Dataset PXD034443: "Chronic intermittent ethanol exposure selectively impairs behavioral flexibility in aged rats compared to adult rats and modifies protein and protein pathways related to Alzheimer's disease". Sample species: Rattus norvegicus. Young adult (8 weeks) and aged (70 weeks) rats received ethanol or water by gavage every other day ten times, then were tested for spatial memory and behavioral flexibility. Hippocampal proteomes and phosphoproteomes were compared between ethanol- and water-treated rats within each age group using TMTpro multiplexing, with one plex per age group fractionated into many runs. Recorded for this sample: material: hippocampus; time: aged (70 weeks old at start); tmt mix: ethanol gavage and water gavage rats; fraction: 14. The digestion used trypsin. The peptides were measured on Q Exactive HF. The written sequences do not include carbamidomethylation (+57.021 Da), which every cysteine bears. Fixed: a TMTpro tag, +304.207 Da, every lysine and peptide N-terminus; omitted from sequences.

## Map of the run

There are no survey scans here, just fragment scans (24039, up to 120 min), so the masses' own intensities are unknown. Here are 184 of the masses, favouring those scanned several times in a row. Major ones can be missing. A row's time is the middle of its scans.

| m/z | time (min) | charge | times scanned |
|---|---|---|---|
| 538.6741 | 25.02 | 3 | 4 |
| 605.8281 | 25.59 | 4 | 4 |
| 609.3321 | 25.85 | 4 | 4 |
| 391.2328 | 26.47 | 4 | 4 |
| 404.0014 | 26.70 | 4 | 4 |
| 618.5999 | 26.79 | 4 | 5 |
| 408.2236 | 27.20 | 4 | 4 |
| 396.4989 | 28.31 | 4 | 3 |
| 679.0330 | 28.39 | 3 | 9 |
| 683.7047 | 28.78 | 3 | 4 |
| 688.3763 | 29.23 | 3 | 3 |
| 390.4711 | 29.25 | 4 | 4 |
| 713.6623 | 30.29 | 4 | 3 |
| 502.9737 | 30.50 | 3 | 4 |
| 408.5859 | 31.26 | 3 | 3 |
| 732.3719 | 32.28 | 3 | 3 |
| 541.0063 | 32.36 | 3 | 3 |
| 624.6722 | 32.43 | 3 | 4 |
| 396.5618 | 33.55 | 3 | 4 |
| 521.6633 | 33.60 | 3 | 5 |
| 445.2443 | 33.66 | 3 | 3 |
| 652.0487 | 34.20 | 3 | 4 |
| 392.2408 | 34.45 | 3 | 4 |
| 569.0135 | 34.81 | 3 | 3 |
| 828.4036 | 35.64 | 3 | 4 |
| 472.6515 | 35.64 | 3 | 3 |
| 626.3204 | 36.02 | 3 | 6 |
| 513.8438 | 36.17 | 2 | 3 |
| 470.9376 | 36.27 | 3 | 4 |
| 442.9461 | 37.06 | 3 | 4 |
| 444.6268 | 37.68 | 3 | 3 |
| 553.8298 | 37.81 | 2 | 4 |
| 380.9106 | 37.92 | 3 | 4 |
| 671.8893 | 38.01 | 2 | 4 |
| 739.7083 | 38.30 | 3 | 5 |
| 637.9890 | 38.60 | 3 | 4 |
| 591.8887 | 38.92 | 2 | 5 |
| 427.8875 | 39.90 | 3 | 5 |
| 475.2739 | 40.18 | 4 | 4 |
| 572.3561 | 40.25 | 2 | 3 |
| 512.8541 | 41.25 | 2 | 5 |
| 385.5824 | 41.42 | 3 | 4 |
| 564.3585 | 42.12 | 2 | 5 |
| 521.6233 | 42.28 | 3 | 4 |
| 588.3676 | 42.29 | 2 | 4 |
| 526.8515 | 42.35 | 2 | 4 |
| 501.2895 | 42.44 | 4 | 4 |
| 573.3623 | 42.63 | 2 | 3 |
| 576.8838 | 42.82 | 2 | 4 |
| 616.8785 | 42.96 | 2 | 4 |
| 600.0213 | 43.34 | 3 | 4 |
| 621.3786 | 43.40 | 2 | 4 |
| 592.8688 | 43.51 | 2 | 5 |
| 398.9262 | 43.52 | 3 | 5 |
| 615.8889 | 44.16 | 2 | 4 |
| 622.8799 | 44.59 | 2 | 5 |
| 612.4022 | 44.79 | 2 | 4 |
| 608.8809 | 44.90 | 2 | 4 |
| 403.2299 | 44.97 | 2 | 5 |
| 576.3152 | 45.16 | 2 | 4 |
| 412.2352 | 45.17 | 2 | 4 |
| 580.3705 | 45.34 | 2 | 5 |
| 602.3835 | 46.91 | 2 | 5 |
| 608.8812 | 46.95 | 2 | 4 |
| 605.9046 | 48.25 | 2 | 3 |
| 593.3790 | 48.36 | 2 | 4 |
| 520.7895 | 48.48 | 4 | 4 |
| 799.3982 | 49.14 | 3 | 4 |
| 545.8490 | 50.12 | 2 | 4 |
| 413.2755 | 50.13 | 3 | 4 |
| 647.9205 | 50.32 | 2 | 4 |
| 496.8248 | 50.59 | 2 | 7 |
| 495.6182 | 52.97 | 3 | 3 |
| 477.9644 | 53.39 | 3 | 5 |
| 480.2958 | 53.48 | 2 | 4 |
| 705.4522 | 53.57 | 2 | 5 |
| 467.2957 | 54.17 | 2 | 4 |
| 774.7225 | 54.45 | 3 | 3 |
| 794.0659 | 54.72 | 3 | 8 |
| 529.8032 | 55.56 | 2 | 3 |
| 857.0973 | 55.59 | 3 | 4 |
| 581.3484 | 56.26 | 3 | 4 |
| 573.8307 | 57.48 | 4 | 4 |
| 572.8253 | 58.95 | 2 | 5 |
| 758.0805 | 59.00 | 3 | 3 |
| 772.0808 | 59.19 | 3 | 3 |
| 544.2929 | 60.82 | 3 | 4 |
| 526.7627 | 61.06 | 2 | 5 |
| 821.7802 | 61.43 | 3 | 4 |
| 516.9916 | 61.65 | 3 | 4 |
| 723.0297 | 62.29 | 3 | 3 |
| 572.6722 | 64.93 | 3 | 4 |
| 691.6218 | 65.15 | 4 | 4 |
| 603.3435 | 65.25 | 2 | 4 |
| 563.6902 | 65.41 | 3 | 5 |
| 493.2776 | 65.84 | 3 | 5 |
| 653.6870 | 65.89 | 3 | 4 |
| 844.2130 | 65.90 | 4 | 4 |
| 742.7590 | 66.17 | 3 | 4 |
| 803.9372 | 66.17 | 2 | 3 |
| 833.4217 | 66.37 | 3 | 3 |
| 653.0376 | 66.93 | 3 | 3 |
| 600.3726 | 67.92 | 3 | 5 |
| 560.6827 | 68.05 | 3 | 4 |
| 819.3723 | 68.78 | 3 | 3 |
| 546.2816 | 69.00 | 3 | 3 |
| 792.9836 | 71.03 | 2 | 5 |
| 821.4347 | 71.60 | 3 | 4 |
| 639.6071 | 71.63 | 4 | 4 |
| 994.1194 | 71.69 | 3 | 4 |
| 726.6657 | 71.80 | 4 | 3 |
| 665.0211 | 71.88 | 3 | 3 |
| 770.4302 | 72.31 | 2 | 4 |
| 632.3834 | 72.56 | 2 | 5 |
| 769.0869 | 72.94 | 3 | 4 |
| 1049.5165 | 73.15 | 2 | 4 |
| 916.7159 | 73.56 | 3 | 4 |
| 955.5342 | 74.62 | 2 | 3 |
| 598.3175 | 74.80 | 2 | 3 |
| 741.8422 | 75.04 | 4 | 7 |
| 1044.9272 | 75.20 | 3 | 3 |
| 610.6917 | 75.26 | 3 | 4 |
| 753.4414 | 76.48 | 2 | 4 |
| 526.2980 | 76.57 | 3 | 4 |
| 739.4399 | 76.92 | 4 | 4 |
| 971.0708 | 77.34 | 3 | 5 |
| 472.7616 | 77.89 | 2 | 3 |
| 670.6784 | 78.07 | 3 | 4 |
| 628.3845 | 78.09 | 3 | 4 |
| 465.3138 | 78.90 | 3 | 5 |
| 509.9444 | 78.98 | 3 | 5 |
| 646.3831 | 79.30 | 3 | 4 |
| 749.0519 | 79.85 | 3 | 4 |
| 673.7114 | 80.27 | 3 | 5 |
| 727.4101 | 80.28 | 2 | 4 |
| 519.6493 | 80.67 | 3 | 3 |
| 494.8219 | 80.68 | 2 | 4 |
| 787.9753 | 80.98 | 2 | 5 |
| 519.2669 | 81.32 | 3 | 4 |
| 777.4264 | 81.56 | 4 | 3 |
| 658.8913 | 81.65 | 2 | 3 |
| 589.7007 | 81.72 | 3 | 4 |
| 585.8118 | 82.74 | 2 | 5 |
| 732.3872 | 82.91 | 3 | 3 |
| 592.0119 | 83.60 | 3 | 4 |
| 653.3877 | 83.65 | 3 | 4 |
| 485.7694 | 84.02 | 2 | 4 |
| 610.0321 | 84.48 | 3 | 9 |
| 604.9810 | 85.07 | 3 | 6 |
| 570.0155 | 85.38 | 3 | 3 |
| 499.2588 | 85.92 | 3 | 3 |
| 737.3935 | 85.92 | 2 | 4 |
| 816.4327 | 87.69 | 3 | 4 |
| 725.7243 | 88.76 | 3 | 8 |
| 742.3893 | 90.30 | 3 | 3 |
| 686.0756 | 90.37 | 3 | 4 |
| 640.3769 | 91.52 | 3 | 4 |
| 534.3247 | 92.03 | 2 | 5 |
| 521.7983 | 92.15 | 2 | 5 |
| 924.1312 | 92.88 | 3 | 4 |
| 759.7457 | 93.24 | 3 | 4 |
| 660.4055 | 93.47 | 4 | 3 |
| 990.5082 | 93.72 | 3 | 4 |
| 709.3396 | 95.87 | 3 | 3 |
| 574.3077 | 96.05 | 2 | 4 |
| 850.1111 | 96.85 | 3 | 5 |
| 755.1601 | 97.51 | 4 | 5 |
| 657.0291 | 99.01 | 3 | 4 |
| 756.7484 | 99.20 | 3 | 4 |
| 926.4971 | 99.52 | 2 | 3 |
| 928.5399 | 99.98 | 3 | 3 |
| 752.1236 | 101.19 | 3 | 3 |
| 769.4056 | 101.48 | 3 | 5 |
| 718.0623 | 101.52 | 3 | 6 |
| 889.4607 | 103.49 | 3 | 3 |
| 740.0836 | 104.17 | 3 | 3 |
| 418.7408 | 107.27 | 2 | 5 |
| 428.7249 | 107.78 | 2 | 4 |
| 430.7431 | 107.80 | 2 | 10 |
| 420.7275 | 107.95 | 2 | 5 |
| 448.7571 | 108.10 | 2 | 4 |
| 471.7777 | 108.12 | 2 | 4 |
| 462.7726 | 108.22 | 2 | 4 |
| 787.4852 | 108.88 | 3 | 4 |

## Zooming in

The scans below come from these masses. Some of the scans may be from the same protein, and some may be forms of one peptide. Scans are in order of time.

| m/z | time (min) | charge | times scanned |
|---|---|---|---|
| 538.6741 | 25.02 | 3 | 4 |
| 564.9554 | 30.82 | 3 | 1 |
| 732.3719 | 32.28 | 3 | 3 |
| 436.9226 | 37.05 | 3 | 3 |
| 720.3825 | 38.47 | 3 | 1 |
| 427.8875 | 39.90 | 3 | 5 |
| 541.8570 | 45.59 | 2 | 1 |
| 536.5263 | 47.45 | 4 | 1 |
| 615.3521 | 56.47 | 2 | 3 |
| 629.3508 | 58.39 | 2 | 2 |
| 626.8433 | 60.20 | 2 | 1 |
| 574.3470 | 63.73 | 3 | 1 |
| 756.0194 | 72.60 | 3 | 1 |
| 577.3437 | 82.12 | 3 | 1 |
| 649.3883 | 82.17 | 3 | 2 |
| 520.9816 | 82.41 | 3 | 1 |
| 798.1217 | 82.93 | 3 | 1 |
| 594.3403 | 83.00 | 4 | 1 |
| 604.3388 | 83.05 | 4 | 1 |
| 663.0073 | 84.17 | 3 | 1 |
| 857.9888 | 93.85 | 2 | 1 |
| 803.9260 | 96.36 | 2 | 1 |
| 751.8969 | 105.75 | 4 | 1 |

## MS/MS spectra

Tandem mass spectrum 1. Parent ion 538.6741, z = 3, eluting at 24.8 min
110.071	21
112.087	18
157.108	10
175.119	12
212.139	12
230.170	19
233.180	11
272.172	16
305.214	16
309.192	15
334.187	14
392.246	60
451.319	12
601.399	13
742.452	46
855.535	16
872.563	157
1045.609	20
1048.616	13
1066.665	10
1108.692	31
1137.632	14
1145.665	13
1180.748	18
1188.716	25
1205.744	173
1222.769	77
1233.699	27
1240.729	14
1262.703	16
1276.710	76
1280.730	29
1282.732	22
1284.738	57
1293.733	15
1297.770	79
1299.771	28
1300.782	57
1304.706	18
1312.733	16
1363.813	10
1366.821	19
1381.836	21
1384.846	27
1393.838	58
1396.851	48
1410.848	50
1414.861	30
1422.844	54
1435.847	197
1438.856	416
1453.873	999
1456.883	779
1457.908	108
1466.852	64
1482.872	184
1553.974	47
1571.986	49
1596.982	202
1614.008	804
Top candidate: SPPRPAKPR 90%
Annotated peaks: {"y1 +R": 175.119, "y2 +P": 272.172, "y5 +PAK": 872.563, "y8 +PPR": 1222.769, "b1 +S": 392.246, "b4 +PPR": 742.452, "y1-H2O": 157.108, "y5-NH3": 855.535, "y7-NH3": 1108.692, "y8-NH3": 1205.744, "prec": 1614.008, "R-NH3 immonium": 112.087, "intact tag": 305.214}

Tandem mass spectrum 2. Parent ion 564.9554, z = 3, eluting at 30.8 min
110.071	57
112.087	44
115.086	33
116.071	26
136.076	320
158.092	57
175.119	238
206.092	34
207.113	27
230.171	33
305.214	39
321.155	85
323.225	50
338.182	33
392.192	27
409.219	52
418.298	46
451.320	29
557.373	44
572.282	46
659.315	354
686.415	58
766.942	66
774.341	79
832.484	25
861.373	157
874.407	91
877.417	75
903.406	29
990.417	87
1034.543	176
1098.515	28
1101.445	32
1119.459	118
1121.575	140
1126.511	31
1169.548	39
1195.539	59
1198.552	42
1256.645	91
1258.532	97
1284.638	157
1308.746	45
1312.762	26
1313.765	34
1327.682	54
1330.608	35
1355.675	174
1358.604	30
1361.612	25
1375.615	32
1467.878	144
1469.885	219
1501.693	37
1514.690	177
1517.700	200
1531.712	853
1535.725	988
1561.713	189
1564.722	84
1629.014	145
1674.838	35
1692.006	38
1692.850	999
Top candidate: IREESDSYAYR 99%
Annotated peaks: {"y1 +R": 175.119, "y2 +Y": 338.182, "y3 +A": 409.219, "y4 +Y": 572.282, "y5 +S": 659.315, "y6 +D": 774.341, "y7 +S": 861.373, "y8 +E": 990.417, "y9 +E": 1119.459, "b1 +I": 418.298, "b4 +REE": 832.484, "b6 +SD": 1034.543, "b7 +S": 1121.575, "b8 +Y": 1284.638, "b9 +A": 1355.675, "y1-NH3": 158.092, "y2-NH3": 321.155, "y3-NH3": 392.192, "y9-H2O": 1101.445, "y10-NH3": 1258.532, "b2-NH3": 557.373, "b3-NH3": 686.415, "a8": 1256.645, "a9": 1327.682, "prec": 1692.850, "R-NH3 immonium": 112.087, "Y immonium": 136.076, "intact tag": 305.214}

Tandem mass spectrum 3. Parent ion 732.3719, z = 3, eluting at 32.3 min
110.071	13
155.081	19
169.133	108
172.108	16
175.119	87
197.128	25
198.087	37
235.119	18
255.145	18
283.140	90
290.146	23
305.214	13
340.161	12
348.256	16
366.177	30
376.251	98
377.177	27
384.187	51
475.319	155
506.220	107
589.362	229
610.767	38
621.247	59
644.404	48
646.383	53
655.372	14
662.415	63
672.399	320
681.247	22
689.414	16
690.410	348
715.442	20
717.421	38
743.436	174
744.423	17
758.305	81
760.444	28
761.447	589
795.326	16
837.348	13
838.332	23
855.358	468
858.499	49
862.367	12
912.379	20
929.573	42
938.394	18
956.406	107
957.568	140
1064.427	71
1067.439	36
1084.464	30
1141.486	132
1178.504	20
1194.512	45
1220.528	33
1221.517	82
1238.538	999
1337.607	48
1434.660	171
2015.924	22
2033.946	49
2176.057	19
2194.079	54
Top candidate: AVNTAPVPGQTPHDESDR 99%
Annotated peaks: {"y1 +R": 175.119, "y2 +D": 290.146, "y3 +S": 377.177, "y4 +E": 506.220, "y5 +D": 621.247, "y6 +H": 758.305, "y7 +P": 855.358, "y8 +T": 956.406, "y9 +Q": 1084.464, "y10 +G": 1141.486, "y11 +P": 1238.538, "y12 +V": 1337.607, "y13 +P": 1434.660, "b1 +A": 376.251, "b2 +V": 475.319, "b3 +N": 589.362, "b4 +T": 690.410, "b5 +A": 761.447, "b6 +P": 858.499, "b7 +V": 957.568, "y7-H2O": 837.348, "y7-NH3": 838.332, "y8-H2O": 938.394, "y9-NH3": 1067.439, "y11-H2O": 1220.528, "y11-NH3": 1221.517, "y11-H2O++": 610.767, "b4-H2O": 672.399, "b5-H2O": 743.436, "b5-NH3": 744.423, "a1": 348.256, "a4": 662.415, "a7": 929.573, "internal PG": 155.081, "internal PV-CO": 169.133, "internal PV": 197.128, "internal PH": 235.119, "internal PGQ": 283.140, "internal NTAP": 384.187, "internal PHDESD": 681.247, "H immonium": 110.071, "intact tag": 305.214}

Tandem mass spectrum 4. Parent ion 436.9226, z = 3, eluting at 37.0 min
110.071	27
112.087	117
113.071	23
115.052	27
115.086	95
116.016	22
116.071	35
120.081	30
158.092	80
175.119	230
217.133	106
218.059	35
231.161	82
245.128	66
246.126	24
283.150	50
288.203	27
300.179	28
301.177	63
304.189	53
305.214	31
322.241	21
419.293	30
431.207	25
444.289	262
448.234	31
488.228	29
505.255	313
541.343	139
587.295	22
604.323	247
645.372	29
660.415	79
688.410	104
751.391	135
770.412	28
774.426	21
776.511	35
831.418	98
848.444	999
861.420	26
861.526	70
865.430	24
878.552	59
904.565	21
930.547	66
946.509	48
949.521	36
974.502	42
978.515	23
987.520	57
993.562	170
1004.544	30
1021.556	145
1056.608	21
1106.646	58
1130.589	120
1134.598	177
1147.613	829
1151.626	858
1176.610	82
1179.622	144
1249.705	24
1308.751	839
Top candidate: RPFVGCLR 99%
Annotated peaks: {"y1 +R": 175.119, "y2 +L": 288.203, "y3 +C": 448.234, "y4 +G": 505.255, "y5 +V": 604.323, "y6 +F": 751.391, "y7 +P": 848.444, "b1++ +R": 231.161, "b5": 861.526, "b6 +C": 1021.556, "y1-NH3": 158.092, "y3-NH3": 431.207, "y4-NH3": 488.228, "y5-NH3": 587.295, "y7-NH3": 831.418, "b2-NH3": 541.343, "b3-NH3": 688.410, "a6": 993.562, "prec": 1308.751, "R-NH3 immonium": 112.087, "F immonium": 120.081, "intact tag": 305.214}

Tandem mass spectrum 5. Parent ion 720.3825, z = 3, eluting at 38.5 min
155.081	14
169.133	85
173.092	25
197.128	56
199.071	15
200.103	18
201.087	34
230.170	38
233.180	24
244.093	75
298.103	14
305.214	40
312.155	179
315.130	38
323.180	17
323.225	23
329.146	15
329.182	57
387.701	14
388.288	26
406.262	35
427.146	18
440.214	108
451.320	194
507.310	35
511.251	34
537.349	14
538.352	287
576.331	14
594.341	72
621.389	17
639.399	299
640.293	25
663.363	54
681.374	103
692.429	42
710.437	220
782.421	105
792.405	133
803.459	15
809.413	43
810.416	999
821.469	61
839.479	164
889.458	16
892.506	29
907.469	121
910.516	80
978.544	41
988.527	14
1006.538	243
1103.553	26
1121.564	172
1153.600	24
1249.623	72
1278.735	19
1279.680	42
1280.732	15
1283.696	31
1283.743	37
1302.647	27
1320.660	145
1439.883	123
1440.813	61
Top candidate: TTSSEPVDQAEATSK 99%
Annotated peaks: {"y1 +K": 451.320, "y2 +S": 538.352, "y3 +T": 639.399, "y4 +A": 710.437, "y5 +E": 839.479, "y6 +A": 910.516, "y8 +DQ": 1153.600, "b1 +T": 406.262, "b2 +T": 507.310, "b3 +S": 594.341, "b4 +S": 681.374, "b5 +E": 810.416, "b6 +P": 907.469, "b7 +V": 1006.538, "b8 +D": 1121.564, "b9 +Q": 1249.623, "b10 +A": 1320.660, "y3-H2O": 621.389, "y4-H2O": 692.429, "y5-H2O": 821.469, "y6-H2O": 892.506, "b3-H2O": 576.331, "b4-H2O": 663.363, "b5-H2O": 792.405, "b6-H2O": 889.458, "b7-H2O": 988.527, "b8-H2O": 1103.553, "b10-H2O": 1302.647, "a5": 782.421, "a7": 978.544, "internal AT-H2O": 155.081, "internal PV-CO": 169.133, "internal AT": 173.092, "internal PV": 197.128, "internal QA": 200.103, "internal AE": 201.087, "internal DQ": 244.093, "internal PVD": 312.155, "internal DQA": 315.130, "internal QAE": 329.146, "internal PVDQ": 440.214, "internal PVDQA": 511.251, "internal PVDQAE": 640.293, "intact tag": 305.214}

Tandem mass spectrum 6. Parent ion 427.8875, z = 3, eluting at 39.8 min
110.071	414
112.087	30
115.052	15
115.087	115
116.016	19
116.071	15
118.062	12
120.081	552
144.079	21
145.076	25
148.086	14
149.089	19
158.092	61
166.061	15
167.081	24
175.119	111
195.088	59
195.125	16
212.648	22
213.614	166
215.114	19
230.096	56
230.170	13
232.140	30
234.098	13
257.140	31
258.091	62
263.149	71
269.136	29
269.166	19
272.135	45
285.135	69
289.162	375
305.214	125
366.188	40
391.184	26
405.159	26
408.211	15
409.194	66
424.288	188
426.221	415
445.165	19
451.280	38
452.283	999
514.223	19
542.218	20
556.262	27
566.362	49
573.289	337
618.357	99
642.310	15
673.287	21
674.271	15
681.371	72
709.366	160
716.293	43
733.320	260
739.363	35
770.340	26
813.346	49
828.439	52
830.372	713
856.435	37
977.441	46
Top candidate: FPCFHGGR 99%
Annotated peaks: {"y1 +R": 175.119, "y2 +G": 232.140, "y3 +G": 289.162, "y4 +H": 426.221, "y4++": 213.614, "y5 +F": 573.289, "y6 +C": 733.320, "y7 +P": 830.372, "b1 +F": 452.283, "b3 +PC": 709.366, "b4 +F": 856.435, "y1-NH3": 158.092, "y2-NH3": 215.114, "y3-NH3": 272.135, "y4-H2O": 408.211, "y4-NH3": 409.194, "y5-NH3": 556.262, "y6-NH3": 716.293, "y7-NH3": 813.346, "a1": 424.288, "a3": 681.371, "a4": 828.439, "internal HG": 195.088, "internal PC-CO": 230.096, "internal FH-CO": 257.140, "internal PC": 258.091, "internal FH": 285.135, "internal PCF": 405.159, "internal CFH": 445.165, "internal PCFH": 542.218, "H immonium": 110.071, "R-NH3 immonium": 112.087, "F immonium": 120.081, "intact tag": 305.214}

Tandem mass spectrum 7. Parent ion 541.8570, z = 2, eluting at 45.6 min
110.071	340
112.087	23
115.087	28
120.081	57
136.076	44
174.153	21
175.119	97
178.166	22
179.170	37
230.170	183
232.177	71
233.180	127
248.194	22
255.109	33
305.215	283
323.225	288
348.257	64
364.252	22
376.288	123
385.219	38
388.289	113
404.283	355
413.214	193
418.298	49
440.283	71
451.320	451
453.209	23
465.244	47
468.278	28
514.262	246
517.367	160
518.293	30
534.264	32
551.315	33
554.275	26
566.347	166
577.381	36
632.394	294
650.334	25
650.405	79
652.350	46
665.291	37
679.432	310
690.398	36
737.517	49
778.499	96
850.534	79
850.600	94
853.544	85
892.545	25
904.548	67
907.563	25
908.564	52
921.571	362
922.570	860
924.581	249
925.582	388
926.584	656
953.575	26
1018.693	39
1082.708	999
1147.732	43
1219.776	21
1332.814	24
Top candidate: unknown

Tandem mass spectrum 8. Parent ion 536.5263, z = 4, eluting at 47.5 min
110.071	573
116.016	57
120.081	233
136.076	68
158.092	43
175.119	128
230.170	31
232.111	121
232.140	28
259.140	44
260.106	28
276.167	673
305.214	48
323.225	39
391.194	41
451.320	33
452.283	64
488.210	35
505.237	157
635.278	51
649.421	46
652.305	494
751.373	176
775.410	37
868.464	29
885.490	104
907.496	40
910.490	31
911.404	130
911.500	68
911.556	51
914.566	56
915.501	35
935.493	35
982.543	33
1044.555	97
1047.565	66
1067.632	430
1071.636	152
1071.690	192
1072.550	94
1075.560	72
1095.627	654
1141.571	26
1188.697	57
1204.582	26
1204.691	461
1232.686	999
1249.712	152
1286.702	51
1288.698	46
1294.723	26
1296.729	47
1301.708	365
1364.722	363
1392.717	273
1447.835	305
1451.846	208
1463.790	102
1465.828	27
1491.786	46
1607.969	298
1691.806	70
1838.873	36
Top candidate: FYNRPLHCVFNDTR 99%
Annotated peaks: {"y1 +R": 175.119, "y2 +T": 276.167, "y3 +D": 391.194, "y4 +N": 505.237, "y5 +F": 652.305, "y6 +V": 751.373, "y7 +C": 911.404, "y13": 1691.806, "b1 +F": 452.283, "b4 +YNR": 885.490, "b5 +P": 982.543, "b6 +L": 1095.627, "b7 +H": 1232.686, "b8 +C": 1392.717, "b9 +V": 1491.786, "y1-NH3": 158.092, "y2-NH3": 259.140, "y4-NH3": 488.210, "y5-NH3": 635.278, "b4-NH3": 868.464, "a6": 1067.632, "a7": 1204.691, "a8": 1364.722, "a9": 1463.790, "internal CV-CO": 232.111, "internal CV": 260.106, "H immonium": 110.071, "F immonium": 120.081, "Y immonium": 136.076, "intact tag": 305.214}

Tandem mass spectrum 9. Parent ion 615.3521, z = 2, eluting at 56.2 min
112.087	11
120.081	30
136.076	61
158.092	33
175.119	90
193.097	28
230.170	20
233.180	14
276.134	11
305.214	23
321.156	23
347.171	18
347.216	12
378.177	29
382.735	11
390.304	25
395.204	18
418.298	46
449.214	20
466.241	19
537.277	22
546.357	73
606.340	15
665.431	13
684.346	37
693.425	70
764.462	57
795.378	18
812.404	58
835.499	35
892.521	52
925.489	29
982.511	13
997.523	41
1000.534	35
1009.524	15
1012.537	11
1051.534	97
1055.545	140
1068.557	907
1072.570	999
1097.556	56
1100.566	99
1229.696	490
Top candidate: LQFAAGYR 99%
Annotated peaks: {"y1 +R": 175.119, "y3 +GY": 395.204, "y4 +A": 466.241, "y5 +A": 537.277, "y6 +F": 684.346, "y7 +Q": 812.404, "b1 +L": 418.298, "b2 +Q": 546.357, "b3 +F": 693.425, "b4 +A": 764.462, "b5 +A": 835.499, "b6 +G": 892.521, "y1-NH3": 158.092, "y2-NH3": 321.156, "y3-NH3": 378.177, "y4-NH3": 449.214, "y7-NH3": 795.378, "a1": 390.304, "a3": 665.431, "prec-H2O++": 606.340, "prec": 1229.696, "internal QFA": 347.171, "R-NH3 immonium": 112.087, "F immonium": 120.081, "Y immonium": 136.076, "intact tag": 305.214}

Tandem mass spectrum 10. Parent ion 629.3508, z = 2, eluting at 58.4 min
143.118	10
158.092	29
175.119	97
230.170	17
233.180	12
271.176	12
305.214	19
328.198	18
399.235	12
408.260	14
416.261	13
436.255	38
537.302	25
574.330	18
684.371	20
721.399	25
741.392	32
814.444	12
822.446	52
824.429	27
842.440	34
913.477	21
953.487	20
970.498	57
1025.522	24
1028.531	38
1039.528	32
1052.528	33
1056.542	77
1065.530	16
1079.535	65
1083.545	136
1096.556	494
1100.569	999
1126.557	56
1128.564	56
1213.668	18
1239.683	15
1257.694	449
Top candidate: MTFGTAGLR 99%
Annotated peaks: {"y1 +R": 175.119, "y4 +AGL": 416.261, "y6 +GT": 574.330, "y7 +F": 721.399, "y8 +T": 822.446, "b1 +M": 436.255, "b2 +T": 537.302, "b3 +F": 684.371, "b4 +G": 741.392, "b5 +T": 842.440, "b6 +A": 913.477, "b7 +G": 970.498, "y1-NH3": 158.092, "y2-NH3": 271.176, "y3-NH3": 328.198, "y4-NH3": 399.235, "b5-H2O": 824.429, "a1": 408.260, "a5": 814.444, "prec": 1257.694, "intact tag": 305.214}

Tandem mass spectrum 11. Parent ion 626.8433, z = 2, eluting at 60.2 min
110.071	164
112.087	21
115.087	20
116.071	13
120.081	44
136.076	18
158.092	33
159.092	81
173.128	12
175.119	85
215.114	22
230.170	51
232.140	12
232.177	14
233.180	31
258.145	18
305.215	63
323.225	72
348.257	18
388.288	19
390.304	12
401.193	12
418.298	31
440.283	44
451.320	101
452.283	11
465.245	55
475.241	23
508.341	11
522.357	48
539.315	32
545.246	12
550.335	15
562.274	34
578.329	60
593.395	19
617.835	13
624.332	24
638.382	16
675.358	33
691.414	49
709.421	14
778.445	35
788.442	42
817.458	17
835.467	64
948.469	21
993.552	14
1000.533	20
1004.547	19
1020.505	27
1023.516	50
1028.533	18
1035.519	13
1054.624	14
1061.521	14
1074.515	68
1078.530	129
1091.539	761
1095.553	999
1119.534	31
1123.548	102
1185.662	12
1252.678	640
Top candidate: CIISGWGR 99%
Annotated peaks: {"y1 +R": 175.119, "y2 +G": 232.140, "y4 +GW": 475.241, "y5 +S": 562.274, "y6 +I": 675.358, "y7 +I": 788.442, "b1 +C": 465.245, "b2 +I": 578.329, "b3 +I": 691.414, "b4 +S": 778.445, "b5 +G": 835.467, "y1-NH3": 158.092, "y2-NH3": 215.114, "y3-NH3": 401.193, "y5-NH3": 545.246, "b5-H2O": 817.458, "a2": 550.335, "prec-H2O++": 617.835, "prec": 1252.678, "R-NH3 immonium": 112.087, "W immonium": 159.092, "intact tag": 305.215}

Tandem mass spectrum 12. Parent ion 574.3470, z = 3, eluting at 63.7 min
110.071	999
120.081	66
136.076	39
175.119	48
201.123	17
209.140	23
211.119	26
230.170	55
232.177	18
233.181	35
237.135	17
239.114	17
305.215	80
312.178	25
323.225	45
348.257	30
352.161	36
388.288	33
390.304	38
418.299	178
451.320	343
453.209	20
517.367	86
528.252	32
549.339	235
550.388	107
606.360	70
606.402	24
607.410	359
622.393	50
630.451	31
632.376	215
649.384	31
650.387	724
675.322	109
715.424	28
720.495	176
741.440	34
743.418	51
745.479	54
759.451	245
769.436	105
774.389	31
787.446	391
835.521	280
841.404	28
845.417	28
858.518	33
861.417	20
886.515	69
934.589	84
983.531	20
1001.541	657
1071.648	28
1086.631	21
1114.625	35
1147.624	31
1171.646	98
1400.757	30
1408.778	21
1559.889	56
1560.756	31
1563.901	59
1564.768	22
Top candidate: LMTHVDLGVK 99%
Annotated peaks: {"y1 +K": 451.320, "y2 +V": 550.388, "y3 +G": 607.410, "y4 +L": 720.495, "y5 +D": 835.521, "y6 +V": 934.589, "y7 +H": 1071.648, "b1 +L": 418.299, "b2 +M": 549.339, "b3 +T": 650.387, "b4 +H": 787.446, "b5 +V": 886.515, "b6 +D": 1001.541, "b7 +L": 1114.625, "b8 +G": 1171.646, "b3-H2O": 632.376, "b4-H2O": 769.436, "b6-H2O": 983.531, "a1": 390.304, "a3": 622.393, "a4": 759.451, "a5": 858.518, "a7": 1086.631, "internal HV-CO": 209.140, "internal TH-CO": 211.119, "internal HV": 237.135, "internal TH": 239.114, "internal HVD": 352.161, "internal THVD": 453.209, "H immonium": 110.071, "intact tag": 305.215}
Probably mixed in: IVLDNSVFSEHR/3 at m/z 573.98, with y1 175.119, y2 312.178, b2 517.367, y4 528.252, b3 630.451, y5 675.322, b4 745.479, y6 774.389, y7 861.417

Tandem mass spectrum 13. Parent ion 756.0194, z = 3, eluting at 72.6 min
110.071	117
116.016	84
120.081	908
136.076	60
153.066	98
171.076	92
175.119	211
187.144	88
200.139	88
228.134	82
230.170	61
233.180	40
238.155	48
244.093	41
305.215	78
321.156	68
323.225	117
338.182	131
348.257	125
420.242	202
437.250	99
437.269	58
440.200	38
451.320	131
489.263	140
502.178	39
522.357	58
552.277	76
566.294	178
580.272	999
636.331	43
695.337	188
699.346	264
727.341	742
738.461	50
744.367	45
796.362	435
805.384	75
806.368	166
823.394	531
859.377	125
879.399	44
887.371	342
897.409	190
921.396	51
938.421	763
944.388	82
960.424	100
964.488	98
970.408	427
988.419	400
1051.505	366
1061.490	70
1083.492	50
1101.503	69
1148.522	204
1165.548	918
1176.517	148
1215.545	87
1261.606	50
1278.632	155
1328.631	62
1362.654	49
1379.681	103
Top candidate: DCFCTINLDQEEVYR 99%
Annotated peaks: {"y1 +R": 175.119, "y2 +Y": 338.182, "y3 +V": 437.250, "y4 +E": 566.294, "y5 +E": 695.337, "y6 +Q": 823.394, "y7 +D": 938.421, "y8 +L": 1051.505, "y9 +N": 1165.548, "y10 +I": 1278.632, "y11 +T": 1379.681, "b1 +D": 420.242, "b2 +C": 580.272, "b3 +F": 727.341, "b4 +C": 887.371, "b5 +T": 988.419, "b6 +I": 1101.503, "b7 +N": 1215.545, "b8 +L": 1328.631, "y2-NH3": 321.156, "y6-H2O": 805.384, "y6-NH3": 806.368, "y7-NH3": 921.396, "y9-NH3": 1148.522, "y10-NH3": 1261.606, "y11-NH3": 1362.654, "b5-H2O": 970.408, "b6-H2O": 1083.492, "a2": 552.277, "a3": 699.346, "a4": 859.377, "a5": 960.424, "internal IN-CO": 200.139, "internal IN": 228.134, "internal DQ": 244.093, "internal DQEE": 502.178, "F immonium": 120.081, "Y immonium": 136.076, "intact tag": 305.215}

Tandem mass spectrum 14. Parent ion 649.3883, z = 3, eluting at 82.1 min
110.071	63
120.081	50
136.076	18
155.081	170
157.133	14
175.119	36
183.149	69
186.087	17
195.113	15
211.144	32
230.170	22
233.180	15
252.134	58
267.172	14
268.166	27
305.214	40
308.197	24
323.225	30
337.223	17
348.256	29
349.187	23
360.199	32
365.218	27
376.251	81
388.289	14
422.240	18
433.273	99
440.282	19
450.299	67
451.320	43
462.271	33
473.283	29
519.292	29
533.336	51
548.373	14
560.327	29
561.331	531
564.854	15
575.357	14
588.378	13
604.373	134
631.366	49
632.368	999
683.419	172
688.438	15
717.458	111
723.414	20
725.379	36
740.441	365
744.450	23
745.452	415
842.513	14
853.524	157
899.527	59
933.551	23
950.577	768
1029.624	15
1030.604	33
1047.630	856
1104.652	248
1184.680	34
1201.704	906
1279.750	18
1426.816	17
Top candidate: AGQAIPGPPLGPILGQR 99%
Annotated peaks: {"y1 +R": 175.119, "y3 +GQ": 360.199, "y4 +L": 473.283, "y6 +PI": 683.419, "y7 +G": 740.441, "y8 +L": 853.524, "y9 +P": 950.577, "y10 +P": 1047.630, "y11 +G": 1104.652, "y12 +P": 1201.704, "b1 +A": 376.251, "b2 +G": 433.273, "b3 +Q": 561.331, "b4 +A": 632.368, "b5 +I": 745.452, "b6 +P": 842.513, "b7 +G": 899.527, "y7-NH3": 723.414, "y9-NH3": 933.551, "y10-NH3": 1030.604, "y12-NH3": 1184.680, "a1": 348.256, "a3": 533.336, "a4": 604.373, "a5": 717.458, "internal PG": 155.081, "internal IP-CO": 183.149, "internal GQ": 186.087, "internal PP": 195.113, "internal IP": 211.144, "internal PGP": 252.134, "internal IPG": 268.166, "internal PPL": 308.197, "internal PGPP": 349.187, "internal IPGP": 365.218, "internal PGPPL": 462.271, "internal PGPPLG": 519.292, "internal PPLGPI": 575.357, "intact tag": 305.214}

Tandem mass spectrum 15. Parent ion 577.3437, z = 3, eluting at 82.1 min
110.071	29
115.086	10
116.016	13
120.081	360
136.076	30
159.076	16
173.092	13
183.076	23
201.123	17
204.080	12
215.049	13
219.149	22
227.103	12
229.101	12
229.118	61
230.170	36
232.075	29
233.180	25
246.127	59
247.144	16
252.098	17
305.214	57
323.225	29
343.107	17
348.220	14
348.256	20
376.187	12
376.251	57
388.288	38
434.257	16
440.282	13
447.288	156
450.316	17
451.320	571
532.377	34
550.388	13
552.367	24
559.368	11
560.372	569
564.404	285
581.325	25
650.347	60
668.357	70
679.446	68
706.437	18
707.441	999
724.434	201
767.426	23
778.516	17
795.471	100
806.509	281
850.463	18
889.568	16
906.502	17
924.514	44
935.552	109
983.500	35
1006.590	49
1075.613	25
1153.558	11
Top candidate: AALFVEACLK 99%
Annotated peaks: {"y1 +K": 451.320, "y2 +L": 564.404, "y3 +C": 724.434, "y4 +A": 795.471, "y5 +E": 924.514, "b1 +A": 376.251, "b2 +A": 447.288, "b3 +L": 560.372, "b4 +F": 707.441, "b5 +V": 806.509, "b6 +E": 935.552, "b7 +A": 1006.590, "y5-H2O": 906.502, "a1": 348.256, "a3": 532.377, "a4": 679.446, "a5": 778.516, "internal VE-CO": 201.123, "internal AC-CO": 204.080, "internal FV-CO": 219.149, "internal VE": 229.118, "internal AC": 232.075, "internal FV": 247.144, "internal FVE": 376.187, "F immonium": 120.081, "intact tag": 305.214}

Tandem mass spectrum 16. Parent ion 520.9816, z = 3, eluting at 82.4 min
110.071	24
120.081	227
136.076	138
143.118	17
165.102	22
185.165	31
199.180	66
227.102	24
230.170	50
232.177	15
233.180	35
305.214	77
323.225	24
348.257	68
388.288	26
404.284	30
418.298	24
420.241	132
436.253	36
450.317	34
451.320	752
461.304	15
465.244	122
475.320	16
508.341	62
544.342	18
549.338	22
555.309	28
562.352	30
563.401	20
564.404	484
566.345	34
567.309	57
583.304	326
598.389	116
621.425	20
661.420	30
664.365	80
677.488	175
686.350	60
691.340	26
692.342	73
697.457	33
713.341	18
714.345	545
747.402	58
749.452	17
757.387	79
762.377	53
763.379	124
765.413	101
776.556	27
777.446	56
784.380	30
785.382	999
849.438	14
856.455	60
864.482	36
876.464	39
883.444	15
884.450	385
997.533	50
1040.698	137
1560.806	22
Top candidate: DYMAVLIK 99%
Annotated peaks: {"y1 +K": 451.320, "y2 +I": 564.404, "y3 +L": 677.488, "y4 +V": 776.556, "b1 +D": 420.241, "b2 +Y": 583.304, "b3 +M": 714.345, "b4 +A": 785.382, "b5 +V": 884.450, "b6 +L": 997.533, "a2": 555.309, "a3": 686.350, "a4": 757.387, "a5": 856.455, "Y immonium": 136.076, "intact tag": 305.214}

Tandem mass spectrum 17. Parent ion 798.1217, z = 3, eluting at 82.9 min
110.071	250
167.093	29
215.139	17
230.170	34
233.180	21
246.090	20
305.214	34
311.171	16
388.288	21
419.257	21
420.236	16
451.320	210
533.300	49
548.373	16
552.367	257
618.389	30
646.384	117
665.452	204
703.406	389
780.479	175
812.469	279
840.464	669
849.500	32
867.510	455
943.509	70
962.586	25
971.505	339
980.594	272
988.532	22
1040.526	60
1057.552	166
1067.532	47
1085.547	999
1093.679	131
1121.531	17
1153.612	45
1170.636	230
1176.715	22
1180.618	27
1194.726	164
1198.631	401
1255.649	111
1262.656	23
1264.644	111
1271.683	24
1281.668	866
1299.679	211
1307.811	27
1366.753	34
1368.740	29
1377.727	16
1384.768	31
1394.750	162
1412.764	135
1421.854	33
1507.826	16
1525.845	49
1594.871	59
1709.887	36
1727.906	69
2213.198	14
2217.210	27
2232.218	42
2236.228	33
Top candidate: NGGLGHMNITLLSDLTK 99%
Annotated peaks: {"y1 +K": 451.320, "y2 +T": 552.367, "y3 +L": 665.452, "y4 +D": 780.479, "y5 +S": 867.510, "y6 +L": 980.594, "y7 +L": 1093.679, "y8 +T": 1194.726, "y9 +I": 1307.811, "y10 +N": 1421.854, "b1 +N": 419.257, "b3 +GG": 533.300, "b4 +L": 646.384, "b5 +G": 703.406, "b6 +H": 840.464, "b7 +M": 971.505, "b8 +N": 1085.547, "b9 +I": 1198.631, "b10 +T": 1299.679, "b11 +L": 1412.764, "b12 +L": 1525.845, "b14 +SD": 1727.906, "y5-H2O": 849.500, "y6-H2O": 962.586, "y8-H2O": 1176.715, "b8-H2O": 1067.532, "b9-H2O": 1180.618, "b10-H2O": 1281.668, "b11-H2O": 1394.750, "b12-H2O": 1507.826, "b13-H2O": 1594.871, "b14-H2O": 1709.887, "a4": 618.389, "a6": 812.469, "a7": 943.509, "a8": 1057.552, "a9": 1170.636, "a10": 1271.683, "a11": 1384.768, "internal IT": 215.139, "internal MN": 246.090, "H immonium": 110.071, "intact tag": 305.214}

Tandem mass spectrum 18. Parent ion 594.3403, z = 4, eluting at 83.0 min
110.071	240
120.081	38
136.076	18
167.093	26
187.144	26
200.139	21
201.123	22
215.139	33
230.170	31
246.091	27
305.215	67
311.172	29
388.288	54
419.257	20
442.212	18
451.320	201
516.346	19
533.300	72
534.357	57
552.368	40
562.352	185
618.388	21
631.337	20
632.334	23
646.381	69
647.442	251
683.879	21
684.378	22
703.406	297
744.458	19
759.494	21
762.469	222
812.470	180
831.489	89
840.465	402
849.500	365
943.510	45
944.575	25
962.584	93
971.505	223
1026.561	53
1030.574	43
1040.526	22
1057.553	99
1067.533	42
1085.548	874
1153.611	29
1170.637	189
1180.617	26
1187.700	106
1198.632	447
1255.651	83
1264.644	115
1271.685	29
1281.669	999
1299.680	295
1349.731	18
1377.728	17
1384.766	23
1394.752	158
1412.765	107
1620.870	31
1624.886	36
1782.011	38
Against scan 17, the neutral mass is about 18.01 Da lighter. Shared peaks include scan 17's b5, b6, b7, b8, b9, b10, b11 and y1. Moved by the same mass: scan 17's y2 to 534.357, y3 to 647.442, y4 to 762.469, y5 to 849.500, y6 to 962.584.
Top candidate: NGGLGHMNITLLSDLT[Dehydrated]K 85%; else another sequence or form 15%
Annotated peaks: {"y1 +K": 451.320, "y2 +T[Dehydrated]": 534.357, "y3 +L": 647.442, "y4 +D": 762.469, "y5 +S": 849.500, "y6 +L": 962.584, "b1 +N": 419.257, "b3 +GG": 533.300, "b4 +L": 646.381, "b5 +G": 703.406, "b6 +H": 840.465, "b7 +M": 971.505, "b8 +N": 1085.548, "b9 +I": 1198.632, "b10 +T": 1299.680, "b11 +L": 1412.765, "y2-H2O": 516.346, "y4-H2O": 744.458, "y5-H2O": 831.489, "y6-H2O": 944.575, "b8-H2O": 1067.533, "b9-H2O": 1180.617, "b10-H2O": 1281.669, "b11-H2O": 1394.752, "a4": 618.388, "a6": 812.470, "a7": 943.510, "a8": 1057.553, "a9": 1170.637, "a10": 1271.685, "a11": 1384.766, "internal IT-CO": 187.144, "internal LS": 201.123, "internal IT": 215.139, "internal MN": 246.091, "H immonium": 110.071, "intact tag": 305.215}

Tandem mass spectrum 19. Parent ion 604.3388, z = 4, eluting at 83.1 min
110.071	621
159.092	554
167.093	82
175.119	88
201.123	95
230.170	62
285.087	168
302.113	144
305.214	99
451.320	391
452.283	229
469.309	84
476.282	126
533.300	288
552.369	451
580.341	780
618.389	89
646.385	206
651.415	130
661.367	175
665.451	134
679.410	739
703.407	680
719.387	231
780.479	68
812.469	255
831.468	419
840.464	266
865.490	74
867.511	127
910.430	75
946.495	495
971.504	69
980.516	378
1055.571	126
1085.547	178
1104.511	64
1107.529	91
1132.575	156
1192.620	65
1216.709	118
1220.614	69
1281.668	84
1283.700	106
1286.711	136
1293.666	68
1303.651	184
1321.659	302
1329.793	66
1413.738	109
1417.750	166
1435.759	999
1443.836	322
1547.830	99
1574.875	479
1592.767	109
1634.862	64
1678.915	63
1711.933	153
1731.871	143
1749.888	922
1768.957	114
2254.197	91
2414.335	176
Top candidate: unidentified

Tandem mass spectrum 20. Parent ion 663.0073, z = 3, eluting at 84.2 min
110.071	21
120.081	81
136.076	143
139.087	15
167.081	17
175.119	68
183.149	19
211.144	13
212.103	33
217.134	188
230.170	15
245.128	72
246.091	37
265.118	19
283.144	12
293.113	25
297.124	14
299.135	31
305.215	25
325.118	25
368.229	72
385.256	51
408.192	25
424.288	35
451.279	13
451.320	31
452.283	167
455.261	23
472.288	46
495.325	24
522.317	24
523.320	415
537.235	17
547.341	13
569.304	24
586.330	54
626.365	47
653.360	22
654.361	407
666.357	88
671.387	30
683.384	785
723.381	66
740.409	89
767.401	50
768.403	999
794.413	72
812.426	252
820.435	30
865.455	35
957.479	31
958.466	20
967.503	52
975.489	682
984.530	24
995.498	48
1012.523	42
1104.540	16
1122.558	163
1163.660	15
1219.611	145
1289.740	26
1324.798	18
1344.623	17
Top candidate: FAMNPFYEPNSPIR 99%
Annotated peaks: {"y1 +R": 175.119, "y3 +PI": 385.256, "y4 +S": 472.288, "y5 +N": 586.330, "y6 +P": 683.384, "y7 +E": 812.426, "y8 +Y": 975.489, "y9 +F": 1122.558, "y10 +P": 1219.611, "b1 +F": 452.283, "b2 +A": 523.320, "b3 +M": 654.361, "b4 +N": 768.403, "b5 +P": 865.455, "b6 +F": 1012.523, "y3-NH3": 368.229, "y4-NH3": 455.261, "y5-NH3": 569.304, "y6-NH3": 666.357, "y7-H2O": 794.413, "y8-H2O": 957.479, "y8-NH3": 958.466, "y9-H2O": 1104.540, "b6-NH3": 995.498, "a1": 424.288, "a2": 495.325, "a3": 626.365, "a4": 740.409, "a6": 984.530, "internal PI-CO": 183.149, "internal PI": 211.144, "internal NP": 212.103, "internal PF-CO": 217.134, "internal PF": 245.128, "internal MN": 246.091, "internal YE-CO": 265.118, "internal YE": 293.113, "internal PNS": 299.135, "internal PFY": 408.192, "internal PFYE": 537.235, "F immonium": 120.081, "Y immonium": 136.076, "intact tag": 305.215}

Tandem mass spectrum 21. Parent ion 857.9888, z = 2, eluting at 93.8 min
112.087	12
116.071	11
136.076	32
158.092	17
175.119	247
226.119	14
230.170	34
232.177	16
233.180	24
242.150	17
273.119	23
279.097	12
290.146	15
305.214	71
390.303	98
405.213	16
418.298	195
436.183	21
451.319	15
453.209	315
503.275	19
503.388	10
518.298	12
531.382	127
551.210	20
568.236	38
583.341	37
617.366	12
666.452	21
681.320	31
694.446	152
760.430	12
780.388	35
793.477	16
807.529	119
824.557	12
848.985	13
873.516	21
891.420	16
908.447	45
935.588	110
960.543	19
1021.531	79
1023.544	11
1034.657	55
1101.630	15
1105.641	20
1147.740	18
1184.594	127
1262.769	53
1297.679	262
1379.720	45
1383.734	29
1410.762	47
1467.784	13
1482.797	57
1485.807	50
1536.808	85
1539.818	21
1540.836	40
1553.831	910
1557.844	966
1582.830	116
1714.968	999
Top candidate: ILYLQVLDYDR 99%
Annotated peaks: {"y1 +R": 175.119, "y2 +D": 290.146, "y3 +Y": 453.209, "y4 +D": 568.236, "y5 +L": 681.320, "y6 +V": 780.388, "y7 +Q": 908.447, "y8 +L": 1021.531, "y9 +Y": 1184.594, "y10 +L": 1297.679, "b1 +I": 418.298, "b2 +L": 531.382, "b3 +Y": 694.446, "b4 +L": 807.529, "b5 +Q": 935.588, "b6 +V": 1034.657, "b7 +L": 1147.740, "b8 +D": 1262.769, "y1-NH3": 158.092, "y2-NH3": 273.119, "y3-NH3": 436.183, "y4-NH3": 551.210, "y7-NH3": 891.420, "a1": 390.303, "a2": 503.388, "a3": 666.452, "prec-H2O++": 848.985, "prec": 1714.968, "internal YLQ": 405.213, "internal LYLQ": 518.298, "R-NH3 immonium": 112.087, "Y immonium": 136.076, "intact tag": 305.214}

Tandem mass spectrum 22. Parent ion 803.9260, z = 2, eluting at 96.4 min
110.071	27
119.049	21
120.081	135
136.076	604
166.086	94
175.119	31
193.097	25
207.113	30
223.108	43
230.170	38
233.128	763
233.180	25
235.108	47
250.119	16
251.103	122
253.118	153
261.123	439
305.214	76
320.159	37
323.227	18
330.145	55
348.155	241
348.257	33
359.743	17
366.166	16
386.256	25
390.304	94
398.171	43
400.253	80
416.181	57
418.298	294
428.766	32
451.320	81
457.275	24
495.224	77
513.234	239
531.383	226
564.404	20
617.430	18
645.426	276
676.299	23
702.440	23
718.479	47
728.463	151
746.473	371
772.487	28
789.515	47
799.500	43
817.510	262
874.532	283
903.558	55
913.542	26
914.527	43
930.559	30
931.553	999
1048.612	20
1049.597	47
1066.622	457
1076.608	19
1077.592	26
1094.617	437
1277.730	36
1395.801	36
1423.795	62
Top candidate: LLNTAGGYPYSF 99%
Annotated peaks: {"y1 +F": 166.086, "y2 +S": 253.118, "y3 +Y": 416.181, "y4 +P": 513.234, "y5 +Y": 676.299, "b1 +L": 418.298, "b2 +L": 531.383, "b3 +N": 645.426, "b4 +T": 746.473, "b5 +A": 817.510, "b6 +G": 874.532, "b7 +G": 931.553, "b8 +Y": 1094.617, "y2-H2O": 235.108, "y3-H2O": 398.171, "y4-H2O": 495.224, "b4-H2O": 728.463, "b5-H2O": 799.500, "b7-H2O": 913.542, "b7-NH3": 914.527, "b8-H2O": 1076.608, "b8-NH3": 1077.592, "a1": 390.304, "a3": 617.430, "a4": 718.479, "a5": 789.515, "a7": 903.558, "a8": 1066.622, "internal YS-CO": 223.108, "internal YP-CO": 233.128, "internal YS": 251.103, "internal YP": 261.123, "internal PYS-H2O": 330.145, "internal PYS": 348.155, "F immonium": 120.081, "Y immonium": 136.076, "intact tag": 305.214}

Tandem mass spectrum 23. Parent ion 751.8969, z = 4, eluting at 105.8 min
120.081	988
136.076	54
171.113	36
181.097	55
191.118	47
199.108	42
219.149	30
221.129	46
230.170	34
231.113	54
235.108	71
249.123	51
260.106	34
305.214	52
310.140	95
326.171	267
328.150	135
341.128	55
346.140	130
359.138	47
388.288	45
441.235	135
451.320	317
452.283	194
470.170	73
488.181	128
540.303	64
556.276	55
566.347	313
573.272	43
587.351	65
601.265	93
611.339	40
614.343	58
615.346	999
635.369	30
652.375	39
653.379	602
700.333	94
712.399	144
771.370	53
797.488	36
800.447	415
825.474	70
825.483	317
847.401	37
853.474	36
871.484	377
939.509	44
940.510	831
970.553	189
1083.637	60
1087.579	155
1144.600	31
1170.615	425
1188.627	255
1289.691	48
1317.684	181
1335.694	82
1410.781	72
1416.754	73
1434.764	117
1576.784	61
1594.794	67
Top candidate: FYPLDFTFVCPTEIVAFSDK 99%
Annotated peaks: {"y1 +K": 451.320, "y2 +D": 566.347, "y3 +S": 653.379, "y4 +F": 800.447, "y5 +A": 871.484, "y6 +V": 970.553, "y7 +I": 1083.637, "y10 +PTE": 1410.781, "b1 +F": 452.283, "b2 +Y": 615.346, "b3 +P": 712.399, "b4 +L": 825.483, "b5 +D": 940.510, "b6 +F": 1087.579, "b7 +T": 1188.627, "b8 +F": 1335.694, "b9 +V": 1434.764, "b10 +C": 1594.794, "y3-H2O": 635.369, "y5-H2O": 853.474, "b7-H2O": 1170.615, "b8-H2O": 1317.684, "b9-H2O": 1416.754, "b10-H2O": 1576.784, "a2": 587.351, "a4": 797.488, "internal VA": 171.113, "internal PT-H2O": 181.097, "internal PT": 199.108, "internal FT-CO": 221.129, "internal FT-H2O": 231.113, "internal FS": 235.108, "internal FT": 249.123, "internal VC": 260.106, "internal PTE-H2O": 310.140, "internal PLD": 326.171, "internal PTE": 328.150, "internal CPT-H2O": 341.128, "internal CPT": 359.138, "internal PTEI": 441.235, "internal CPTE": 488.181, "internal PTEIV": 540.303, "internal PTEIVA": 611.339, "F immonium": 120.081, "Y immonium": 136.076, "intact tag": 305.214}

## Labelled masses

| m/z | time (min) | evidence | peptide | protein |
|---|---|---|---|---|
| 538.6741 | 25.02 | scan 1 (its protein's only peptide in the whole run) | SPPRPAKPR | Mobp (rests on one peptide) |
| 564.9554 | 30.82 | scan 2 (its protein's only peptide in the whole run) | IREESDSYAYR | Cd55 (rests on one peptide) |
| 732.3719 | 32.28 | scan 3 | AVNTAPVPGQTPHDESDR | Syt7 (or a close relative) |
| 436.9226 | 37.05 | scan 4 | RPFVGCLR | Cntnap1 |
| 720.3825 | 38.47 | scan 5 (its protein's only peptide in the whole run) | TTSSEPVDQAEATSK | Wtap (rests on one peptide) |
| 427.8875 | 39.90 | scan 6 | FPCFHGGR | Cntnap1 |
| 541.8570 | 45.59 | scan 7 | unassigned | - |
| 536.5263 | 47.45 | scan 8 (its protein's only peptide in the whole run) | FYNRPLHCVFNDTR | Cnnm1 (rests on one peptide) |
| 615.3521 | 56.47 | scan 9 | LQFAAGYR | Cntnap1 |
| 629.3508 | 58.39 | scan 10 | MTFGTAGLR | Pgm2l1 |
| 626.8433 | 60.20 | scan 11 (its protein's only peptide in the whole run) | CIISGWGR | Cfi (rests on one peptide) |
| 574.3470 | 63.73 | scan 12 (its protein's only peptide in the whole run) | LMTHVDLGVK | Ric8b (rests on one peptide) |
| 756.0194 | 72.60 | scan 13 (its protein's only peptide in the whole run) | DCFCTINLDQEEVYR | Rasa2 (rests on one peptide) |
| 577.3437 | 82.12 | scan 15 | AALFVEACLK | Wdr11 |
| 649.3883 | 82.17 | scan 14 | AGQAIPGPPLGPILGQR | Mrpl11 |
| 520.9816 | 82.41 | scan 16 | DYMAVLIK | Cntnap1 |
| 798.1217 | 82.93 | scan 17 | NGGLGHMNITLLSDLTK | Prdx3 |
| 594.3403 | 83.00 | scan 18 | NGGLGHMNITLLSDLT[Dehydrated]K | Prdx3 |
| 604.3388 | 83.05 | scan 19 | unassigned | - |
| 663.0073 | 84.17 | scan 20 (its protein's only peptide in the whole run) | FAMNPFYEPNSPIR | Trappc2b (rests on one peptide) |
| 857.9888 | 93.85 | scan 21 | ILYLQVLDYDR | Syt7 (or a close relative) |
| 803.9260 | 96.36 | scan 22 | LLNTAGGYPYSF | Cntnap1 |
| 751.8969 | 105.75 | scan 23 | FYPLDFTFVCPTEIVAFSDK | Prdx3 |

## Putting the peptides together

- Scans 3 and 21: 2 peptides of Isoform 2 of Synaptotagmin-7 (Syt7, Q62747-2). These scans cover residues 363-380 and 502-512 of its 687 residues. Each could also come from a close relative.
- Scans 4, 6, 9, 16 and 22: 5 peptides of Contactin-associated protein 1 (Cntnap1, P97846). These scans cover residues 432-439, 683-694, 926-933, 967-974 and 1107-1114 of its 1381 residues.
- Scans 17, 18 and 23: 2 peptides of Thioredoxin-dependent peroxide reductase, mitochondrial (Prdx3, A0A8I5ZMG4). These scans cover residues 114-133 and 165-181 of its 271 residues.